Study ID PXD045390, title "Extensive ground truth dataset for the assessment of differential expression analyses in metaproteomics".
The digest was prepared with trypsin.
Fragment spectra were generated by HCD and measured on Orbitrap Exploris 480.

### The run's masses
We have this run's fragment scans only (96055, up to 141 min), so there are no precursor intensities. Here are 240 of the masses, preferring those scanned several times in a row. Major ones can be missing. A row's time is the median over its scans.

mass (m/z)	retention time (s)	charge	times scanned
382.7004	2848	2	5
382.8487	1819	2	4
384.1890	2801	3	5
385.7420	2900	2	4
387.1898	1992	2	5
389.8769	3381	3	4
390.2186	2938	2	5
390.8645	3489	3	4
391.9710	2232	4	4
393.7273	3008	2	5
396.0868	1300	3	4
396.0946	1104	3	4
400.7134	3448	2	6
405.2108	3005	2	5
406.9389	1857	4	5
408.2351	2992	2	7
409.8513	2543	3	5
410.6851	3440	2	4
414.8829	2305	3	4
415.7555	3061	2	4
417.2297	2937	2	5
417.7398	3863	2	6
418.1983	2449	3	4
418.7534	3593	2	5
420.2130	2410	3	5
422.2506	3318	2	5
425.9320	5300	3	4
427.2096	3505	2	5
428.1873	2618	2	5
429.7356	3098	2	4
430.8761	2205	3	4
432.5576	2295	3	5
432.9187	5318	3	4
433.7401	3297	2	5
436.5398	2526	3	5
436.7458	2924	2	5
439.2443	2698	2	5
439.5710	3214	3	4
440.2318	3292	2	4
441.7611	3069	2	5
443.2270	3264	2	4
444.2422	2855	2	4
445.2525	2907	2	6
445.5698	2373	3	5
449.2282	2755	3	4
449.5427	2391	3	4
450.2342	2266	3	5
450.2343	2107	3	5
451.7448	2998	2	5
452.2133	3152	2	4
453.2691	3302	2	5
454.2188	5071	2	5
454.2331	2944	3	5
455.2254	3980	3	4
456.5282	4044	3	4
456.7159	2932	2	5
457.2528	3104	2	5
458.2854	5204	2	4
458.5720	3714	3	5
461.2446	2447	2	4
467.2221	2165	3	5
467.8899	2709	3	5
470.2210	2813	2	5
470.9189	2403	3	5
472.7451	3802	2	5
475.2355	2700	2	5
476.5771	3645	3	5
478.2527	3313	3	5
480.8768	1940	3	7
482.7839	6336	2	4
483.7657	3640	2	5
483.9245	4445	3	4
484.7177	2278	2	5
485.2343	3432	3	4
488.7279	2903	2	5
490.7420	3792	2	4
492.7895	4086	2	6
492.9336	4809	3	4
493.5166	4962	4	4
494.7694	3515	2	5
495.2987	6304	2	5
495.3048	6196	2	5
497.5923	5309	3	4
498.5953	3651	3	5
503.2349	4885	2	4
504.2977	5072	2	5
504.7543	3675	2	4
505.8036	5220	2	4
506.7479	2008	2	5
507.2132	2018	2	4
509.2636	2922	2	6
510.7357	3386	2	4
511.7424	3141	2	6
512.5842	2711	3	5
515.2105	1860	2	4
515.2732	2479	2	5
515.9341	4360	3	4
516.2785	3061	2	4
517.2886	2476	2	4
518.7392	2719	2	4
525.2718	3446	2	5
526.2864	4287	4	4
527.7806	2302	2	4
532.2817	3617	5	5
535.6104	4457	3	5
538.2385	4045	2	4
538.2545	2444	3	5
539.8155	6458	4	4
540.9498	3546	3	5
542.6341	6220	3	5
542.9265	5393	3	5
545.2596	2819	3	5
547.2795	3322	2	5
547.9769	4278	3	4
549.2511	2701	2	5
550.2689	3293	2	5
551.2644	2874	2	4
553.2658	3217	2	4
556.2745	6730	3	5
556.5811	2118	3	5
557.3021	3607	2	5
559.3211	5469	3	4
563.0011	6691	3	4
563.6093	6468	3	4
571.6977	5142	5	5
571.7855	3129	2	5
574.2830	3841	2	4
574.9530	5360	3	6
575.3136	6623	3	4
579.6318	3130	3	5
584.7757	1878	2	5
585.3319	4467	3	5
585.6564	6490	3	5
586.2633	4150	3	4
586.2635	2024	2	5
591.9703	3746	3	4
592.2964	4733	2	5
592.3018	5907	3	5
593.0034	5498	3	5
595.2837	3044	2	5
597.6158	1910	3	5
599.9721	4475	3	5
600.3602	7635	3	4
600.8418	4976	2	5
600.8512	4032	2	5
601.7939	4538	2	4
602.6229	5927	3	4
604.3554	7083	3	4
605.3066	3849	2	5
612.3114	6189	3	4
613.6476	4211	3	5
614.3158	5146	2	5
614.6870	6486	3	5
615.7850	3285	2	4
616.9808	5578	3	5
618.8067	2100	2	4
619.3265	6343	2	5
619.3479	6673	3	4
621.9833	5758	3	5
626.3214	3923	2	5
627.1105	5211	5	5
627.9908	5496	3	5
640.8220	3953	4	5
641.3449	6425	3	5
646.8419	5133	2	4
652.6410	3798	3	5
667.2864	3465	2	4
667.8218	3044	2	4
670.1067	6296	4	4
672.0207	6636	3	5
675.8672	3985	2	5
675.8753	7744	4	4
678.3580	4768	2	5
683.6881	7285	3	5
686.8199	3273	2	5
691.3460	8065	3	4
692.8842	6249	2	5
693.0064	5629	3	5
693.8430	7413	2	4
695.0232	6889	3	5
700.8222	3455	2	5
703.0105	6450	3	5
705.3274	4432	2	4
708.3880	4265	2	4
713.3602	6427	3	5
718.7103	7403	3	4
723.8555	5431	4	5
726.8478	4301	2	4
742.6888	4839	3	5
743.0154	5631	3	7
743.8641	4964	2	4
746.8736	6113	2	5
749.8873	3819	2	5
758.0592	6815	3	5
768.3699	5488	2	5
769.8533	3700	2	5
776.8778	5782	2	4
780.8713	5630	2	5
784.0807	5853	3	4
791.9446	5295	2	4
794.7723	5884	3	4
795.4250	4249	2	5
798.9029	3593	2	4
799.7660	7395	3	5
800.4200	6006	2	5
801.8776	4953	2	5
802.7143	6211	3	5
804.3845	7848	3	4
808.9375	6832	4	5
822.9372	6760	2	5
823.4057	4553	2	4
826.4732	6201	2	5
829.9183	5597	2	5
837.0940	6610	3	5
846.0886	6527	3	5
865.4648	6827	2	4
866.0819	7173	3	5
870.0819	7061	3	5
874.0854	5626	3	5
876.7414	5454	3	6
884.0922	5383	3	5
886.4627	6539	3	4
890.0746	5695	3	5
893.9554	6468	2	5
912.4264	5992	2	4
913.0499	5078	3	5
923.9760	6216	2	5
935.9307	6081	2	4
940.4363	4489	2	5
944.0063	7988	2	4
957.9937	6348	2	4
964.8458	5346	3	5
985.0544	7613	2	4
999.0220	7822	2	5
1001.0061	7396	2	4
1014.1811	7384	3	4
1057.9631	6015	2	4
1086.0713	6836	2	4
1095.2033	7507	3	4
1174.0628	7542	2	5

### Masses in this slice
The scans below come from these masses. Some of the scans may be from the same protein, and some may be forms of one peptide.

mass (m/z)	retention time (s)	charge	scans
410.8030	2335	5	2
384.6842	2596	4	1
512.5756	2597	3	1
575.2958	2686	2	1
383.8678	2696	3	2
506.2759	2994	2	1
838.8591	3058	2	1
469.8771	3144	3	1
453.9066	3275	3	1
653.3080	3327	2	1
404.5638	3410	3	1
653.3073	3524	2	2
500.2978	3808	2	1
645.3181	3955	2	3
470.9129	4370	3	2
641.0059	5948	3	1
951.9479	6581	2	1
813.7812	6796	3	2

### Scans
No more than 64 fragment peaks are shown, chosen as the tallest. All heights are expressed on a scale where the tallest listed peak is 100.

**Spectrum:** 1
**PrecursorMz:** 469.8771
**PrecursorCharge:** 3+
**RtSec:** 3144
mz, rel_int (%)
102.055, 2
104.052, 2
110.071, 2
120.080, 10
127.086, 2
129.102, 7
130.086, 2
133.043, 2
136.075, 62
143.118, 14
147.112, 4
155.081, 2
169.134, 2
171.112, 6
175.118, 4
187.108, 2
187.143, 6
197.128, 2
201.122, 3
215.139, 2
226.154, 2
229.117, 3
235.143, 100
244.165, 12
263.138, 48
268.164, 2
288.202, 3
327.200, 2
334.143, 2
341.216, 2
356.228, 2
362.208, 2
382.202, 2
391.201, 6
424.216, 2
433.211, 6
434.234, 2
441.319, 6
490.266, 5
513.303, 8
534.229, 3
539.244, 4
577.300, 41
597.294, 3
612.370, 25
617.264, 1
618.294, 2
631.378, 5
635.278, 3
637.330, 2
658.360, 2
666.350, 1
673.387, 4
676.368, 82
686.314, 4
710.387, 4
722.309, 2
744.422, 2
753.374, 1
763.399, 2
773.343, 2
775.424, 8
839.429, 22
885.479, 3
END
Rank 1: FRDDTSFDNYK [0.99]
From: Ribosome-binding factor A (rbfA, Q1MN40, Rhizobium johnstonii)
Identified fragments:
Imm-F: 120.08
y1-18: 129.10
y1-17: 130.09
Imm-Y: 136.08
y1: 147.11
y3: 424.22
b4: 534.23
y4: 539.24
b5-18: 617.26
b5: 635.28
y5: 686.31
b6: 722.31
y6: 773.34

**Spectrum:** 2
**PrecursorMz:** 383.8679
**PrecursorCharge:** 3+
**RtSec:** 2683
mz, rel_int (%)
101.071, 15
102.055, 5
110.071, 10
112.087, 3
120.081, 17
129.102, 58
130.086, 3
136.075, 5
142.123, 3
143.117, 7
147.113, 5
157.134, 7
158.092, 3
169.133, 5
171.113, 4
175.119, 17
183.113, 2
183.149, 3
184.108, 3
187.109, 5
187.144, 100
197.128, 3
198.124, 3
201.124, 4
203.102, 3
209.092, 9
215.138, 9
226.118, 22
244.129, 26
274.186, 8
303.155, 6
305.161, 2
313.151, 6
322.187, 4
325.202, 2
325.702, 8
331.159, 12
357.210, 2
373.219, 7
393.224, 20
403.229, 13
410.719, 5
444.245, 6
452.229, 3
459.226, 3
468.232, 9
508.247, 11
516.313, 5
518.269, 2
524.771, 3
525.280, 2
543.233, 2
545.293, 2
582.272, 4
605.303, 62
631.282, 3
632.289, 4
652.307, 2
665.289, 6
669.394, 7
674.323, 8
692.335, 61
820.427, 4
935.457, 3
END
Rank 1: TLDKSPDAFR [0.99]
From: MerR family transcriptional regulator (BA011_04065, A0A1B1C5D0, Rhizobium leguminosarum)
Identified fragments:
Imm-R-17: 112.09
Imm-F: 120.08
y1-17: 158.09
y1: 175.12
a2: 187.14
b2-18: 197.13
b2: 215.14
internal DK: 244.13
y5^2: 303.16
y2-17: 305.16
internal DKS-18: 313.15
y2: 322.19
internal DKS: 331.16
internal LDK: 357.21
y3: 393.22
y7^2: 410.72
internal LDKS: 444.25
y8-18^2: 459.23
y8^2: 468.23
y4: 508.25
y9^2: 524.77
b5: 545.29
y5: 605.30
y6-18: 674.32
y6: 692.34
y7: 820.43
y8: 935.46

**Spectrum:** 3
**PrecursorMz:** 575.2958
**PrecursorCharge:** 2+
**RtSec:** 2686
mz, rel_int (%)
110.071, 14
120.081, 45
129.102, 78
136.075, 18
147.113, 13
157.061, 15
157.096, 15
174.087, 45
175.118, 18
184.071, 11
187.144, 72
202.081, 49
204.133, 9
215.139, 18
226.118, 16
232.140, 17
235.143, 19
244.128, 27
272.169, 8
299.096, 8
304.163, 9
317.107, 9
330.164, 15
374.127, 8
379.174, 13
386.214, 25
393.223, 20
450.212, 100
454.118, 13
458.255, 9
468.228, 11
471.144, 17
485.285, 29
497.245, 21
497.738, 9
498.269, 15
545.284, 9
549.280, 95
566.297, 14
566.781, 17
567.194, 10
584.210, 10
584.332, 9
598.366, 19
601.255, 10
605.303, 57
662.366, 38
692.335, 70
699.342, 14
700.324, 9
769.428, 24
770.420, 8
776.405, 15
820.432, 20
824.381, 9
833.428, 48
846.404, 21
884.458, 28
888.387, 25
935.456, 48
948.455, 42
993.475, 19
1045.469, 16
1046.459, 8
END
Same neutral mass as scan 2, in a different charge state and at about the same time. The peaks in common include scan 2's b2, y1, y3, y5, y6, y7, y8 and y8^2.
Rank 1: TLDKSPDAFR [0.99]
From: MerR family transcriptional regulator (BA011_04065, A0A1B1C5D0, Rhizobium leguminosarum)
Identified fragments:
Imm-F: 120.08
y1: 175.12
a2: 187.14
b2: 215.14
b3: 330.16
y3: 393.22
b4: 458.26
y8^2: 468.23
parent-18^2: 566.30
parent-17^2: 566.78
y5: 605.30
y6: 692.34
y7: 820.43
y8: 935.46
Probably co-isolated: NSDGNLVAM(ox)GR [z=2] - b2 202.08, y2 232.14, b3 317.11, b4 374.13, y3 379.17, y4 450.21, y5 549.28, b6 601.26, y6 662.37, b7 700.32, y7 776.41, y8 833.43, y9 948.46

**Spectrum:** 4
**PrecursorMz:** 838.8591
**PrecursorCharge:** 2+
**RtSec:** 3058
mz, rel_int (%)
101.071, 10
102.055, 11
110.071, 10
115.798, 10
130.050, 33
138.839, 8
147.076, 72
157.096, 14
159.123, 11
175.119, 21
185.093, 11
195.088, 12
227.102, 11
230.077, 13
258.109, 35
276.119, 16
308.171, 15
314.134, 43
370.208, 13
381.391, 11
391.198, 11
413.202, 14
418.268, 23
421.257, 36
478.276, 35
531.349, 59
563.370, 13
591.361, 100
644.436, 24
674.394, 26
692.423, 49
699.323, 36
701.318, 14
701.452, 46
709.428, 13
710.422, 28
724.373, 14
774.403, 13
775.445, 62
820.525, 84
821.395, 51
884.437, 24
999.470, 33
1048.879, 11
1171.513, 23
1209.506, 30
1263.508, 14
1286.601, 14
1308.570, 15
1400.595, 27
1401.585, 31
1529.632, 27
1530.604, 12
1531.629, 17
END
Rank 1: SPEVSRDLDGDNDEQ via the M+1 peak [0.99]
From: Ribosome-binding factor A (rbfA, Q1MN40, Rhizobium johnstonii)
Identified fragments:
Imm-Q: 101.07
Imm-E: 102.06
y1-17: 130.05
y1: 147.08
a2: 157.10
b2: 185.09
y2-18: 258.11
y2: 276.12
b3: 314.13
b4: 413.20
b8: 884.44
b9: 999.47
b11: 1171.51
y11: 1263.51
b13: 1400.60
b14: 1529.63

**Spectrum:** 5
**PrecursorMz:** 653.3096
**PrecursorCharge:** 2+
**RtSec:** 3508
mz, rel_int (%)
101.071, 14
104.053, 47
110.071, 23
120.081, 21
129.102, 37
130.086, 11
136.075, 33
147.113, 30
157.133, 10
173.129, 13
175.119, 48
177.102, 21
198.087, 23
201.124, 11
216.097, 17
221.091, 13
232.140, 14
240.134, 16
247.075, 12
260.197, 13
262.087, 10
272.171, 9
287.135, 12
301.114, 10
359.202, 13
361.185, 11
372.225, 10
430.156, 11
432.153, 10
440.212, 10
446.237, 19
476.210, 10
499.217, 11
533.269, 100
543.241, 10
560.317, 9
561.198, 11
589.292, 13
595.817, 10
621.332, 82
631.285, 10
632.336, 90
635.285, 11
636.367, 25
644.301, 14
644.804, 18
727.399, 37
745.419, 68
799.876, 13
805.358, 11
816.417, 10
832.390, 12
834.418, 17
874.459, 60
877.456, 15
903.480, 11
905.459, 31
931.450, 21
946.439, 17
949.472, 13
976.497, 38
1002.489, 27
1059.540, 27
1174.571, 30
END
Rank 1: VGM(ox)ADEDQIVGR [0.90]
From: MerR family transcriptional regulator (BA011_04065, A0A1B1C5D0, Rhizobium leguminosarum)
Identified fragments:
Imm-Q: 101.07
Imm-M: 104.05
a2: 129.10
y1: 175.12
y2: 232.14
b3-64: 240.13
parent-18^2: 644.30
parent-17^2: 644.80
y7: 816.42
y8: 931.45
y9: 1002.49

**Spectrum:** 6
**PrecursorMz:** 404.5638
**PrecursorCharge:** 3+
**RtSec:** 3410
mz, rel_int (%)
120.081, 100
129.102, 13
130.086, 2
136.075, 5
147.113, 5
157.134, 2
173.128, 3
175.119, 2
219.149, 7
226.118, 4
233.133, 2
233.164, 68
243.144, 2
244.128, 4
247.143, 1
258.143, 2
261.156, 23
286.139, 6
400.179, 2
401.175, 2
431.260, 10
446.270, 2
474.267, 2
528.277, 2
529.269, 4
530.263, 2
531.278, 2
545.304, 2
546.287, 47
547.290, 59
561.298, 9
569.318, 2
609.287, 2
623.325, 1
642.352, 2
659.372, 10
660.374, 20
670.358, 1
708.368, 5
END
Rank 1: unknown

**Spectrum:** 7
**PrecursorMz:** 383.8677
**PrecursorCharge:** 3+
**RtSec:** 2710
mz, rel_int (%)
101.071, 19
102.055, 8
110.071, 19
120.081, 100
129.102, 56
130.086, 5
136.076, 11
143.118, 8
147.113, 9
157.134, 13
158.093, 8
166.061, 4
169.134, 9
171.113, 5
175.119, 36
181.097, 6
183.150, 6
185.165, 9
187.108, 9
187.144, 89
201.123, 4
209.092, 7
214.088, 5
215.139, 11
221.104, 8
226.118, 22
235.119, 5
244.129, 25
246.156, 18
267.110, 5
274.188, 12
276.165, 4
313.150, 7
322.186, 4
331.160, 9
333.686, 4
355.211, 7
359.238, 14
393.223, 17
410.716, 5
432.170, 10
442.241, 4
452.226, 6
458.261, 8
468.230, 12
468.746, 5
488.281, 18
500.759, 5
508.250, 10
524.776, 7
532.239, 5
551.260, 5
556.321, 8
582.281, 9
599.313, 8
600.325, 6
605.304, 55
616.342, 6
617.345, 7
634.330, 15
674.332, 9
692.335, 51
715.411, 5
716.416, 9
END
Same precursor as scan 2 and at about the same time. Recurring here: that scan's y2, y3, y4, y5, y6, y7^2, y8^2 and y9^2.
Rank 1: TLDKSPDAFR [0.99]
From: MerR family transcriptional regulator (BA011_04065, A0A1B1C5D0, Rhizobium leguminosarum)
Identified fragments:
Imm-F: 120.08
y1-17: 158.09
y1: 175.12
a2: 187.14
b2: 215.14
internal DK: 244.13
internal DKS-18: 313.15
y2: 322.19
internal DKS: 331.16
y3: 393.22
y7^2: 410.72
b4: 458.26
y8^2: 468.23
y4: 508.25
y9^2: 524.78
y5: 605.30
y6-18: 674.33
y6: 692.34
Probably co-isolated: FM(ox)HVQELAR [z=3] - y2 246.16, y3 359.24, b3 432.17, y4 488.28, y5 616.34, y6 715.41

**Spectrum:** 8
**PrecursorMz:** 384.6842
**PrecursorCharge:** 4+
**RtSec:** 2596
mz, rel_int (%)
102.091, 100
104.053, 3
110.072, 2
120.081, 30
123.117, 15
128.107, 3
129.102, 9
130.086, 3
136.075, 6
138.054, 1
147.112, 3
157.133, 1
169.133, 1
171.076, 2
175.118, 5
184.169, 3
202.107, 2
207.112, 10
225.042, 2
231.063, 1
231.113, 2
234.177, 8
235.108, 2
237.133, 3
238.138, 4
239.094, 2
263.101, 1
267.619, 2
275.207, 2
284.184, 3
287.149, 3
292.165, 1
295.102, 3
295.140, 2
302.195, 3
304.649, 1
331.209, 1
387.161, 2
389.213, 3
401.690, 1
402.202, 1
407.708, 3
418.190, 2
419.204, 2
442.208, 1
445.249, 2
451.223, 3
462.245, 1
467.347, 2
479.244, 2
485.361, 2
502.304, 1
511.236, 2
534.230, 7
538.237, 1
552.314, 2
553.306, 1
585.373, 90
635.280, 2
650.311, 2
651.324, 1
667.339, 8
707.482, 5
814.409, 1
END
Against scan 1, this peptide measures about 128.10 Da heavier. The peaks in common include scan 1's b4, b5 and y1. Shifted by that mass: that scan's y3 to 552.31 (y4 here), y4 to 667.34 (y5 here), y5 to 814.41 (y6 here).
Rank 1: FRDDTSFDNYKK [0.99]
From: Ribosome-binding factor A (rbfA, Q1MN40, Rhizobium johnstonii)
Identified fragments:
Imm-F: 120.08
y1-18: 129.10
y1-17: 130.09
Imm-Y: 136.08
y1: 147.11
b4^2: 267.62
y2: 275.21
b2-17: 287.15
y6^2: 407.71
b3: 419.20
y7^2: 451.22
b4: 534.23
y4: 552.31
b5: 635.28
y5-17: 650.31
y5: 667.34
y6: 814.41

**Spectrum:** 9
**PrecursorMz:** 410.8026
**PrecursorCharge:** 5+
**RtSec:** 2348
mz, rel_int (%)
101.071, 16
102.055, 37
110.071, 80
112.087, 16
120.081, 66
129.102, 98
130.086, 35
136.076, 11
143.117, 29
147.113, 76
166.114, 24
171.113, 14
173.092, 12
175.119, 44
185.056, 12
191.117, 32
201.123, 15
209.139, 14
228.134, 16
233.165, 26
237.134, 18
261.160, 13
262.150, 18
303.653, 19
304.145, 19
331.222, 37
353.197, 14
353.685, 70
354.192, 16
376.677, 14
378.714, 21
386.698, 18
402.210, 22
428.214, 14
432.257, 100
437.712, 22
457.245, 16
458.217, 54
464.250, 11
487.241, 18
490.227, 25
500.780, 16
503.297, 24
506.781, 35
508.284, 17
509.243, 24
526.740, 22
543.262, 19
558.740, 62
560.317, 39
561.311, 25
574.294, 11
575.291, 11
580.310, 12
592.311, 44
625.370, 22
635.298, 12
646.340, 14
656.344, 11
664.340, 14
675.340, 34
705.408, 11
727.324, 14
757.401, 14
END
Rank 1: not identified

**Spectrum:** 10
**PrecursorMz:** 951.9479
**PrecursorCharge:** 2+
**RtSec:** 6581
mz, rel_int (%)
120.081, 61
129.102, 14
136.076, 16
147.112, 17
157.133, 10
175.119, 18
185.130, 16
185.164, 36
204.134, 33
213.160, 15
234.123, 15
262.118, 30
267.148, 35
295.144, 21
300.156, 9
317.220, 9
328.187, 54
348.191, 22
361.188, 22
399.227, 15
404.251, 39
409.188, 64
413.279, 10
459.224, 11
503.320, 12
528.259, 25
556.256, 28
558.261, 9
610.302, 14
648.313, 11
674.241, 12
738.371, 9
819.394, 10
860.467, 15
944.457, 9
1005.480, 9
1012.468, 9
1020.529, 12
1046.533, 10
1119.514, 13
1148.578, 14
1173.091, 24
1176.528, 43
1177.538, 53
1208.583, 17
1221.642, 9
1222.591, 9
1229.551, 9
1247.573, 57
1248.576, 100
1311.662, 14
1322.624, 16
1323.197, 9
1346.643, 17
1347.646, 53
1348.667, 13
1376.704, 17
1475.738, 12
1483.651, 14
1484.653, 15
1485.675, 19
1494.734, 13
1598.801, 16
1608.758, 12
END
Rank 1: FFNFVAGDDEQEVSIGK via the M+1 peak [0.85]
From: MerR family transcriptional regulator (BA011_04065, A0A1B1C5D0, Rhizobium leguminosarum)
Identified fragments:
Imm-F: 120.08
y1-18: 129.10
y1: 147.11
y2: 204.13
a2: 267.15
b2: 295.14
y3: 317.22
internal NFV: 361.19
y4: 404.25
b3: 409.19
y5: 503.32
a4: 528.26
b4: 556.26
y10: 1119.51
y11: 1176.53
y11 isotope: 1177.54
y12-18: 1229.55
y12: 1247.57
y12 isotope: 1248.58
y13: 1346.64
y13 isotope: 1347.65

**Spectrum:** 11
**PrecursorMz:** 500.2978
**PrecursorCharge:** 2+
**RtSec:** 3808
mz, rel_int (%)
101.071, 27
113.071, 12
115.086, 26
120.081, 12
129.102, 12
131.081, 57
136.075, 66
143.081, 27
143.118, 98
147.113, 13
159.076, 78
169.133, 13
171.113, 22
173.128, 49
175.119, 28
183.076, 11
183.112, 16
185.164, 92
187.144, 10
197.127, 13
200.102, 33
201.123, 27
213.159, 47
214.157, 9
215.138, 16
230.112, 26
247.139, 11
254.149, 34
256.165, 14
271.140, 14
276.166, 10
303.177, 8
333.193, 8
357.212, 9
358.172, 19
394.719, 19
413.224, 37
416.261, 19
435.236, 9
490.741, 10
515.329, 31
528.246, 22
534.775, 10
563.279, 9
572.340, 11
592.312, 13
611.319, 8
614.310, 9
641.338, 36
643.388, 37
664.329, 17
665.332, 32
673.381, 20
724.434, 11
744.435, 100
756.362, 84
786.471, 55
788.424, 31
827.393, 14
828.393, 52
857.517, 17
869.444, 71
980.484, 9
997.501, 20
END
Rank 1: AAITQVLQR [0.45]; or AALTQVLQR [0.45]
The sequence fits with Ile and with Leu.
From: Ribosome-binding factor A (rbfA, Q1MN40, Rhizobium johnstonii)
Identified fragments for the leading candidate:
Imm-Q: 101.07
a2: 115.09
b2: 143.08
y1: 175.12
b3: 256.17
y2: 303.18
b4: 357.21
y3: 416.26
y4: 515.33
y5: 643.39
y6: 744.44
y7: 857.52
Probably co-isolated: ASLSAAQIDLDHTR [z=3] - b2 159.08, y2 276.17, y3 413.22, y5 641.34, y6 756.36, y7 869.44, y8 997.50

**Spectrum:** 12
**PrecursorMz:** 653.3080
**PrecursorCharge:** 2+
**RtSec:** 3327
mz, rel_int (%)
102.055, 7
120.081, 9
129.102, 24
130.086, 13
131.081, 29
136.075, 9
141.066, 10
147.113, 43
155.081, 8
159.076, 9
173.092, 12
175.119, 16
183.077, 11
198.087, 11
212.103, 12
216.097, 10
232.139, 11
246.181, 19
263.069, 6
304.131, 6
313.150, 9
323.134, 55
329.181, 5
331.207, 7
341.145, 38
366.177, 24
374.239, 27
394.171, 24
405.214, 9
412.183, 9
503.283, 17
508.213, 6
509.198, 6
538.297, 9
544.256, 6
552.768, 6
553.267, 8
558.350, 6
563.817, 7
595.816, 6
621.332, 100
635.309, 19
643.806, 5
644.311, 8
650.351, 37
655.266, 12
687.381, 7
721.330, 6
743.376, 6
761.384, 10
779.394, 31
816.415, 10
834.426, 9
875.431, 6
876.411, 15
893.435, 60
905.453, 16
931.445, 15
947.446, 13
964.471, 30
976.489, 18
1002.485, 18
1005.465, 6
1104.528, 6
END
The same precursor as scan 5, but 3 min earlier. Recurring here: that scan's y1, y2, y7, y8 and y9.
Rank 1: VGM(ox)ADEDQIVGR [0.90]
From: MerR family transcriptional regulator (BA011_04065, A0A1B1C5D0, Rhizobium leguminosarum)
Identified fragments:
Imm-E: 102.06
a2: 129.10
y1: 175.12
y2: 232.14
b3: 304.13
y3: 331.21
parent-18^2: 644.31
y6: 687.38
y7: 816.42
y8: 931.45
y9: 1002.49

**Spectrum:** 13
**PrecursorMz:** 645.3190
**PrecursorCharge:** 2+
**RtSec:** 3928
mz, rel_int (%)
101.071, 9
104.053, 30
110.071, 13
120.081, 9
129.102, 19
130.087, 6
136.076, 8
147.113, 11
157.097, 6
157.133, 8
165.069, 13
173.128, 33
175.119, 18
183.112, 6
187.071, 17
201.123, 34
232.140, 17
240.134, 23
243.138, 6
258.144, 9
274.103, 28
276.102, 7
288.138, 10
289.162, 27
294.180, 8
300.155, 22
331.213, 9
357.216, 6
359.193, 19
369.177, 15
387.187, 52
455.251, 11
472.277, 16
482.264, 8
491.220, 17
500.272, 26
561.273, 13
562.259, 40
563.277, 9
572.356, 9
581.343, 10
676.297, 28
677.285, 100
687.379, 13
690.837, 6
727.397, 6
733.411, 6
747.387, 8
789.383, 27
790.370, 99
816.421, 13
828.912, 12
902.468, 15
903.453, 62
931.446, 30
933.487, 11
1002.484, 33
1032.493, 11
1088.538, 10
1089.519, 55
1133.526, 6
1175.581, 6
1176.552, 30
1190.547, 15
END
Against scan 12, the neutral mass is about 15.98 Da lighter. Shared peaks include scan 12's y1, y2, y3, y6, y7, y8 and y9.
Rank 1: VGMADEDQIVGR [0.90]
From: MerR family transcriptional regulator (BA011_04065, A0A1B1C5D0, Rhizobium leguminosarum)
Identified fragments:
Imm-Q: 101.07
Imm-M: 104.05
a2: 129.10
b2: 157.10
y1: 175.12
y2: 232.14
b3: 288.14
y3: 331.21
y5: 572.36
y6: 687.38
y7: 816.42
y8: 931.45
y9: 1002.48
y10: 1133.53
y11: 1190.55

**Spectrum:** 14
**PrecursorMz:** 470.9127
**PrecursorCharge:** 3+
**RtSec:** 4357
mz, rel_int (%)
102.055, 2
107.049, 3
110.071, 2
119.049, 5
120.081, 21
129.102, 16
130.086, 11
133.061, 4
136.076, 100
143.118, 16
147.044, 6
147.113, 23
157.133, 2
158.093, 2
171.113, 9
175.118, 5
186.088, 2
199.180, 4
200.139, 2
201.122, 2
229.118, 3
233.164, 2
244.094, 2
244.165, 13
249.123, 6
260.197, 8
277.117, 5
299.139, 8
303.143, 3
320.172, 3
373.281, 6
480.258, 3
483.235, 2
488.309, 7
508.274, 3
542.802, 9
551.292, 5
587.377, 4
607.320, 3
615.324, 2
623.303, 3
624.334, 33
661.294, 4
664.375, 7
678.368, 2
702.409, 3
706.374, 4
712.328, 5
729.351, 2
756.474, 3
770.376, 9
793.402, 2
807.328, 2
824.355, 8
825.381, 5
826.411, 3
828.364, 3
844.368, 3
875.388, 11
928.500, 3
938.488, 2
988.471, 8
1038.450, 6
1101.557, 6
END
Rank 1: YYRPEDVDLLK [0.99]
From: MerR family transcriptional regulator (BA011_04065, A0A1B1C5D0, Rhizobium leguminosarum)
Identified fragments:
Imm-E: 102.06
y1-18: 129.10
y1-17: 130.09
Imm-Y: 136.08
y1: 147.11
internal DL-28: 201.12
internal DL: 229.12
y2: 260.20
a2: 299.14
internal YR: 320.17
y3: 373.28
b3: 483.24
y4: 488.31
y9^2: 542.80
y5: 587.38
y10-18^2: 615.32
y10^2: 624.33
y6: 702.41
b6-17: 807.33
b6: 824.36
y8: 928.50
b8: 1038.45

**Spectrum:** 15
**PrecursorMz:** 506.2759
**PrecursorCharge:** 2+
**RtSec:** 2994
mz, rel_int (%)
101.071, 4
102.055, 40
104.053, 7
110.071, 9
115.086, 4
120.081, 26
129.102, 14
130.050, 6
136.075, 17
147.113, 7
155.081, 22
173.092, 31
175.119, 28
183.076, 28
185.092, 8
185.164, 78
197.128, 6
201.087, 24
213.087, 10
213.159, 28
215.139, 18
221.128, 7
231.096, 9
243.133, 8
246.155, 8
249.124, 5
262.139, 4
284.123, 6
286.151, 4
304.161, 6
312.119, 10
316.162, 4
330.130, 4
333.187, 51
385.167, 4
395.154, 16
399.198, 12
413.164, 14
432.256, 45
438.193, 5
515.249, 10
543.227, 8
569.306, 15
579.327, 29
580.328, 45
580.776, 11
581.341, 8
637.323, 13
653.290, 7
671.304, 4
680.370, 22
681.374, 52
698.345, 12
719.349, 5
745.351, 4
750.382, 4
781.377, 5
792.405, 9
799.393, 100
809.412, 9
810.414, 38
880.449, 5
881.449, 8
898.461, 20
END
Rank 1: none found
Several fragments fit a peptide of similar m/z: EAETFVSAR [z=2] - y1 175.12, b2 201.09, y2 246.16, b3 330.13, y3 333.19, y4 432.26, y5 579.33, y6 680.37, y7 809.41, y8 880.45

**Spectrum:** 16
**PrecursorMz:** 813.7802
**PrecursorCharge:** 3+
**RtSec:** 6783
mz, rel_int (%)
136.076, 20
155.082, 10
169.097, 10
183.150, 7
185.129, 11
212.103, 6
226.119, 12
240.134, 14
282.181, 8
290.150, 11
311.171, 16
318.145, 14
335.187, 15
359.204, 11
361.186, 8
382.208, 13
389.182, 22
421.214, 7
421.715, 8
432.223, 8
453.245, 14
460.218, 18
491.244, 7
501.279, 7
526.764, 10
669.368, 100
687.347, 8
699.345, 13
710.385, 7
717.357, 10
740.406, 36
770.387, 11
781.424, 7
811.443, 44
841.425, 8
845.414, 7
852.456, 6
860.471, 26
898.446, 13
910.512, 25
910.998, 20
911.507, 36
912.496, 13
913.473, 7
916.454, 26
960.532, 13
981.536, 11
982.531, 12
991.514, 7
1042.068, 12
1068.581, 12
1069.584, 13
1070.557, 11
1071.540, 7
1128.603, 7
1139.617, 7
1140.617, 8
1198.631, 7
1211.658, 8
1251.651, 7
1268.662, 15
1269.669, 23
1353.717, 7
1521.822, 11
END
Rank 1: IATAYVTPLGVSDHSIVIEALNR [0.90]
From: Ribosome-binding factor A (rbfA, Q1MN40, Rhizobium johnstonii)
Identified fragments:
Imm-Y: 136.08
b2: 185.13
y16^2: 860.47
y17^2: 911.00
y17^2 isotope: 911.51
y18^2: 960.53
y19^2: 1042.07
y20-18^2: 1068.58
y12: 1353.72
Probably co-isolated: AGTPQYVQAPIAAPGYAAPAAAAASAVAAPAAAPSR [z=4] - y3 359.20, y5 501.28, y7 669.37, b7 717.36, y8 740.41, y9 811.44, b8 845.41, y10 910.51, b9 916.45, y13 1139.62, b13 1268.66

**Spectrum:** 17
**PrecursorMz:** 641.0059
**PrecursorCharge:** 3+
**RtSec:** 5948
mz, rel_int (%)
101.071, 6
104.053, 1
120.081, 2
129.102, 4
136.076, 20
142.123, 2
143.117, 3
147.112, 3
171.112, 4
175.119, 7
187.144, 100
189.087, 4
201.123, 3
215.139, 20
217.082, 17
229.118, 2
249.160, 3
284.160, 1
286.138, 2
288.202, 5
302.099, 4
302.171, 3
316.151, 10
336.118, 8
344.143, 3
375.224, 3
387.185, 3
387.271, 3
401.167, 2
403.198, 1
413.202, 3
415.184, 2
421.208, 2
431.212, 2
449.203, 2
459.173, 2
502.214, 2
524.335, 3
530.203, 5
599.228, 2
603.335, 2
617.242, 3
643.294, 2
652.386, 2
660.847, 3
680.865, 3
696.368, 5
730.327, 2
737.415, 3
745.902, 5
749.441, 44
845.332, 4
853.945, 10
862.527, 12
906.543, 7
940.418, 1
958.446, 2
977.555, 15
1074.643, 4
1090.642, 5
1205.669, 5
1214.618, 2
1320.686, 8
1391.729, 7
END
Rank 1: TISEVADDLDLPQHVLR [0.99]
From: MerR family transcriptional regulator (BA011_04065, A0A1B1C5D0, Rhizobium leguminosarum)
Identified fragments:
Imm-Q: 101.07
internal VA-28: 143.12
internal VA: 171.11
y1: 175.12
a2: 187.14
internal SE-28: 189.09
internal IS: 201.12
b2: 215.14
internal SE: 217.08
internal EV: 229.12
b3-18: 284.16
internal VAD: 286.14
y2: 288.20
internal ADD: 302.10
b3: 302.17
internal SEV: 316.15
internal DDL: 344.14
y6^2: 375.22
internal SEVA: 387.19
y3: 387.27
internal VADD: 401.17
b4-18: 413.20
internal EVAD: 415.18
b4: 431.21
internal DDLD: 459.17
y4: 524.34
y10^2: 603.34
y5: 652.39
y11^2: 660.85
y12^2: 696.37
y13^2: 745.90
y6: 749.44
y15^2: 853.95
y7: 862.53
y8: 977.56
y9: 1090.64
y10: 1205.67
y11: 1320.69
y12: 1391.73

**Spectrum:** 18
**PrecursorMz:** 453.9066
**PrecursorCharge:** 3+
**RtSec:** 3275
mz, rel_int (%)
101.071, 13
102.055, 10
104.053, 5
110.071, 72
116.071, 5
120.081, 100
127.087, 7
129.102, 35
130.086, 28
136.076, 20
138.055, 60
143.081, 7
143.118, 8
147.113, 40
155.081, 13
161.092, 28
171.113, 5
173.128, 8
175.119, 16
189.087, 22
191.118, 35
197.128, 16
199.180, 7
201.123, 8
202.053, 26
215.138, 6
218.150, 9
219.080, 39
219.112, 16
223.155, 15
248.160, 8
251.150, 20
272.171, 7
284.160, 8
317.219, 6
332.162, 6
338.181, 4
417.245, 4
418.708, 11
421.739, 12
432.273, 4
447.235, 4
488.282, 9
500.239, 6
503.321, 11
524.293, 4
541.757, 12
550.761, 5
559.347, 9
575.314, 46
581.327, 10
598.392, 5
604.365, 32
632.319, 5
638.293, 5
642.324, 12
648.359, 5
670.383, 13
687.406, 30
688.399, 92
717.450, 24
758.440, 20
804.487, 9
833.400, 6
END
Rank 1: HLLYDHGYTIK [0.99]
From: MerR family transcriptional regulator (BA011_04065, A0A1B1C5D0, Rhizobium leguminosarum)
Identified fragments:
Imm-H: 110.07
y1-18: 129.10
y1-17: 130.09
Imm-Y: 136.08
y1: 147.11
a2: 223.16
b2: 251.15
b7^2: 418.71
b8^2: 500.24
b9-18^2: 541.76
b9^2: 550.76
y5: 581.33
b5: 642.32
Probably co-isolated: FAQEIVAK [z=2] - y2 218.15, b2 219.11, y3 317.22, y5 559.35, y6 687.41, y7 758.44

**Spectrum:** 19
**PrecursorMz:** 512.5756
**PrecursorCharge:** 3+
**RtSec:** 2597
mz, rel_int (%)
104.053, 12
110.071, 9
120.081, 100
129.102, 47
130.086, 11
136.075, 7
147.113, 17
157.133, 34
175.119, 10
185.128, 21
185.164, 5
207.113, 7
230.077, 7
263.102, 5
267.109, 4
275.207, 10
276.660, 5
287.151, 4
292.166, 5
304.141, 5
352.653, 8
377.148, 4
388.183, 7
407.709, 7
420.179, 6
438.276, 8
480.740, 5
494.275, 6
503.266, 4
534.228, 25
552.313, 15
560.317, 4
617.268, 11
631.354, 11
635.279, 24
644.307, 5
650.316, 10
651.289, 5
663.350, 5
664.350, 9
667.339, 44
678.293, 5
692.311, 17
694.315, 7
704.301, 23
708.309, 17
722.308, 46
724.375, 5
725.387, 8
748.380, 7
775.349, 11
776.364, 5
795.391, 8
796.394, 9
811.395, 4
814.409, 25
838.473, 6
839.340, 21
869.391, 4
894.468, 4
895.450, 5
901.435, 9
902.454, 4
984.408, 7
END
The same neutral mass as scan 8, in a different charge state and at about the same time. The peaks in common include that scan's b4, b5, y1, y2, y4, y5, y6 and y6^2.
Rank 1: FRDDTSFDNYKK [0.99]
From: Ribosome-binding factor A (rbfA, Q1MN40, Rhizobium johnstonii)
Identified fragments:
Imm-F: 120.08
y1-18: 129.10
y1-17: 130.09
Imm-Y: 136.08
y1: 147.11
internal DN: 230.08
internal FD: 263.10
y2: 275.21
y4^2: 276.66
b2-17: 287.15
internal YK: 292.17
b6-18^2: 352.65
internal FDN: 377.15
y6^2: 407.71
y3: 438.28
b4: 534.23
y4: 552.31
b5-18: 617.27
b5: 635.28
y5-17: 650.32
y5: 667.34
a6: 694.32
b6-18: 704.30
b6: 722.31
y6-18: 796.39
y6: 814.41
b7: 869.39
y7: 901.44
b8: 984.41

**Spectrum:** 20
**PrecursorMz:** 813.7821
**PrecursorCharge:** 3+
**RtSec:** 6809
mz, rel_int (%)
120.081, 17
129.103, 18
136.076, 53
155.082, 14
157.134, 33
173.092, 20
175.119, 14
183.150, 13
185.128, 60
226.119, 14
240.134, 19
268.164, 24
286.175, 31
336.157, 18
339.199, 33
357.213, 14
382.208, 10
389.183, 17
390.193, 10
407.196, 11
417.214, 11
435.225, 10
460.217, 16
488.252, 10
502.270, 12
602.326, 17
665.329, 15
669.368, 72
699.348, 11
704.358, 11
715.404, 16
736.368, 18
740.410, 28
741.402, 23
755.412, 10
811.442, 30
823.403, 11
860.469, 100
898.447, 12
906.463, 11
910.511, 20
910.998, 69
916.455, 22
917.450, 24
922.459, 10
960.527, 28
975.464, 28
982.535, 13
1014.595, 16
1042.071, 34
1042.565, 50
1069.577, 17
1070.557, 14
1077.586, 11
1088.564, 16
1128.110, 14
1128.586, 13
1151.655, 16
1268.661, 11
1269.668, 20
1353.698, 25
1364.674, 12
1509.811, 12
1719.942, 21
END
Same precursor as scan 16 and at about the same time. Shared peaks include that scan's b2, y12, y16^2, y17^2, y18^2 and y19^2.
Rank 1: IATAYVTPLGVSDHSIVIEALNR [0.99]
From: Ribosome-binding factor A (rbfA, Q1MN40, Rhizobium johnstonii)
Identified fragments:
Imm-Y: 136.08
internal AT-18: 155.08
a2: 157.13
internal AT: 173.09
y1: 175.12
b2: 185.13
b3-18: 268.16
b3: 286.18
internal TAY: 336.16
b4-18: 339.20
b4: 357.21
internal TAYV: 435.23
b5-18: 502.27
y5: 602.33
b14-18^2: 704.36
y6: 715.40
y14^2: 755.41
y16^2: 860.47
b18-18^2: 910.51
y17^2: 911.00
y18^2: 960.53
y9: 1014.60
y19^2: 1042.07
y19^2 isotope: 1042.57
y20^2: 1077.59
y21^2: 1128.11
y10: 1151.66
y12: 1353.70
y14: 1509.81
y16: 1719.94
Probably co-isolated: AGTPQYVQAPIAAPGYAAPAAAAASAVAAPAAAPSR [z=4] - y7 669.37, y8 740.41, y9 811.44, b9 916.46, b13 1268.66

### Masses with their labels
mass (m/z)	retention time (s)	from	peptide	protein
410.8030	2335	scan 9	unknown	-
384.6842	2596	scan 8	FRDDTSFDNYKK	rbfA
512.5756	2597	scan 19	FRDDTSFDNYKK	rbfA
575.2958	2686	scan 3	TLDKSPDAFR	MerR family transcriptional regulator (A0A1B1C5D0)
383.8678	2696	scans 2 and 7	TLDKSPDAFR	MerR family transcriptional regulator (A0A1B1C5D0)
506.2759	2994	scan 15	unknown	-
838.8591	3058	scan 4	SPEVSRDLDGDNDEQ via the M+1 peak	rbfA
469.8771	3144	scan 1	FRDDTSFDNYK	rbfA
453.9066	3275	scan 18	HLLYDHGYTIK	MerR family transcriptional regulator (A0A1B1C5D0)
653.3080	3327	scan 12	VGM(ox)ADEDQIVGR	MerR family transcriptional regulator (A0A1B1C5D0)
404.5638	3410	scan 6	unknown	-
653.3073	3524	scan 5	VGM(ox)ADEDQIVGR	MerR family transcriptional regulator (A0A1B1C5D0)
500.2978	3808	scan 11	AAITQVLQR (I or L uncertain)	rbfA
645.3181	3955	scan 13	VGMADEDQIVGR	MerR family transcriptional regulator (A0A1B1C5D0)
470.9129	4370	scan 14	YYRPEDVDLLK	MerR family transcriptional regulator (A0A1B1C5D0)
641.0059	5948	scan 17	TISEVADDLDLPQHVLR	MerR family transcriptional regulator (A0A1B1C5D0)
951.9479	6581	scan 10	FFNFVAGDDEQEVSIGK via the M+1 peak	MerR family transcriptional regulator (A0A1B1C5D0)
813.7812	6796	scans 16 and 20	IATAYVTPLGVSDHSIVIEALNR	rbfA

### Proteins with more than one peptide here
- Scans 1, 4, 8, 11, 16, 19 and 20: 5 peptides of Ribosome-binding factor A (rbfA, Q1MN40, Rhizobium johnstonii). These scans cover residues 22-30, 56-78, 102-113 and 120-134 of its 134 residues.
- Scans 2, 3, 5, 7, 10, 12, 13, 14, 17 and 18: 6 peptides of MerR family transcriptional regulator (BA011_04065, A0A1B1C5D0, Rhizobium leguminosarum). These scans cover residues 2-28, 48-58, 62-72, 114-125 and 134-150 of its 179 residues.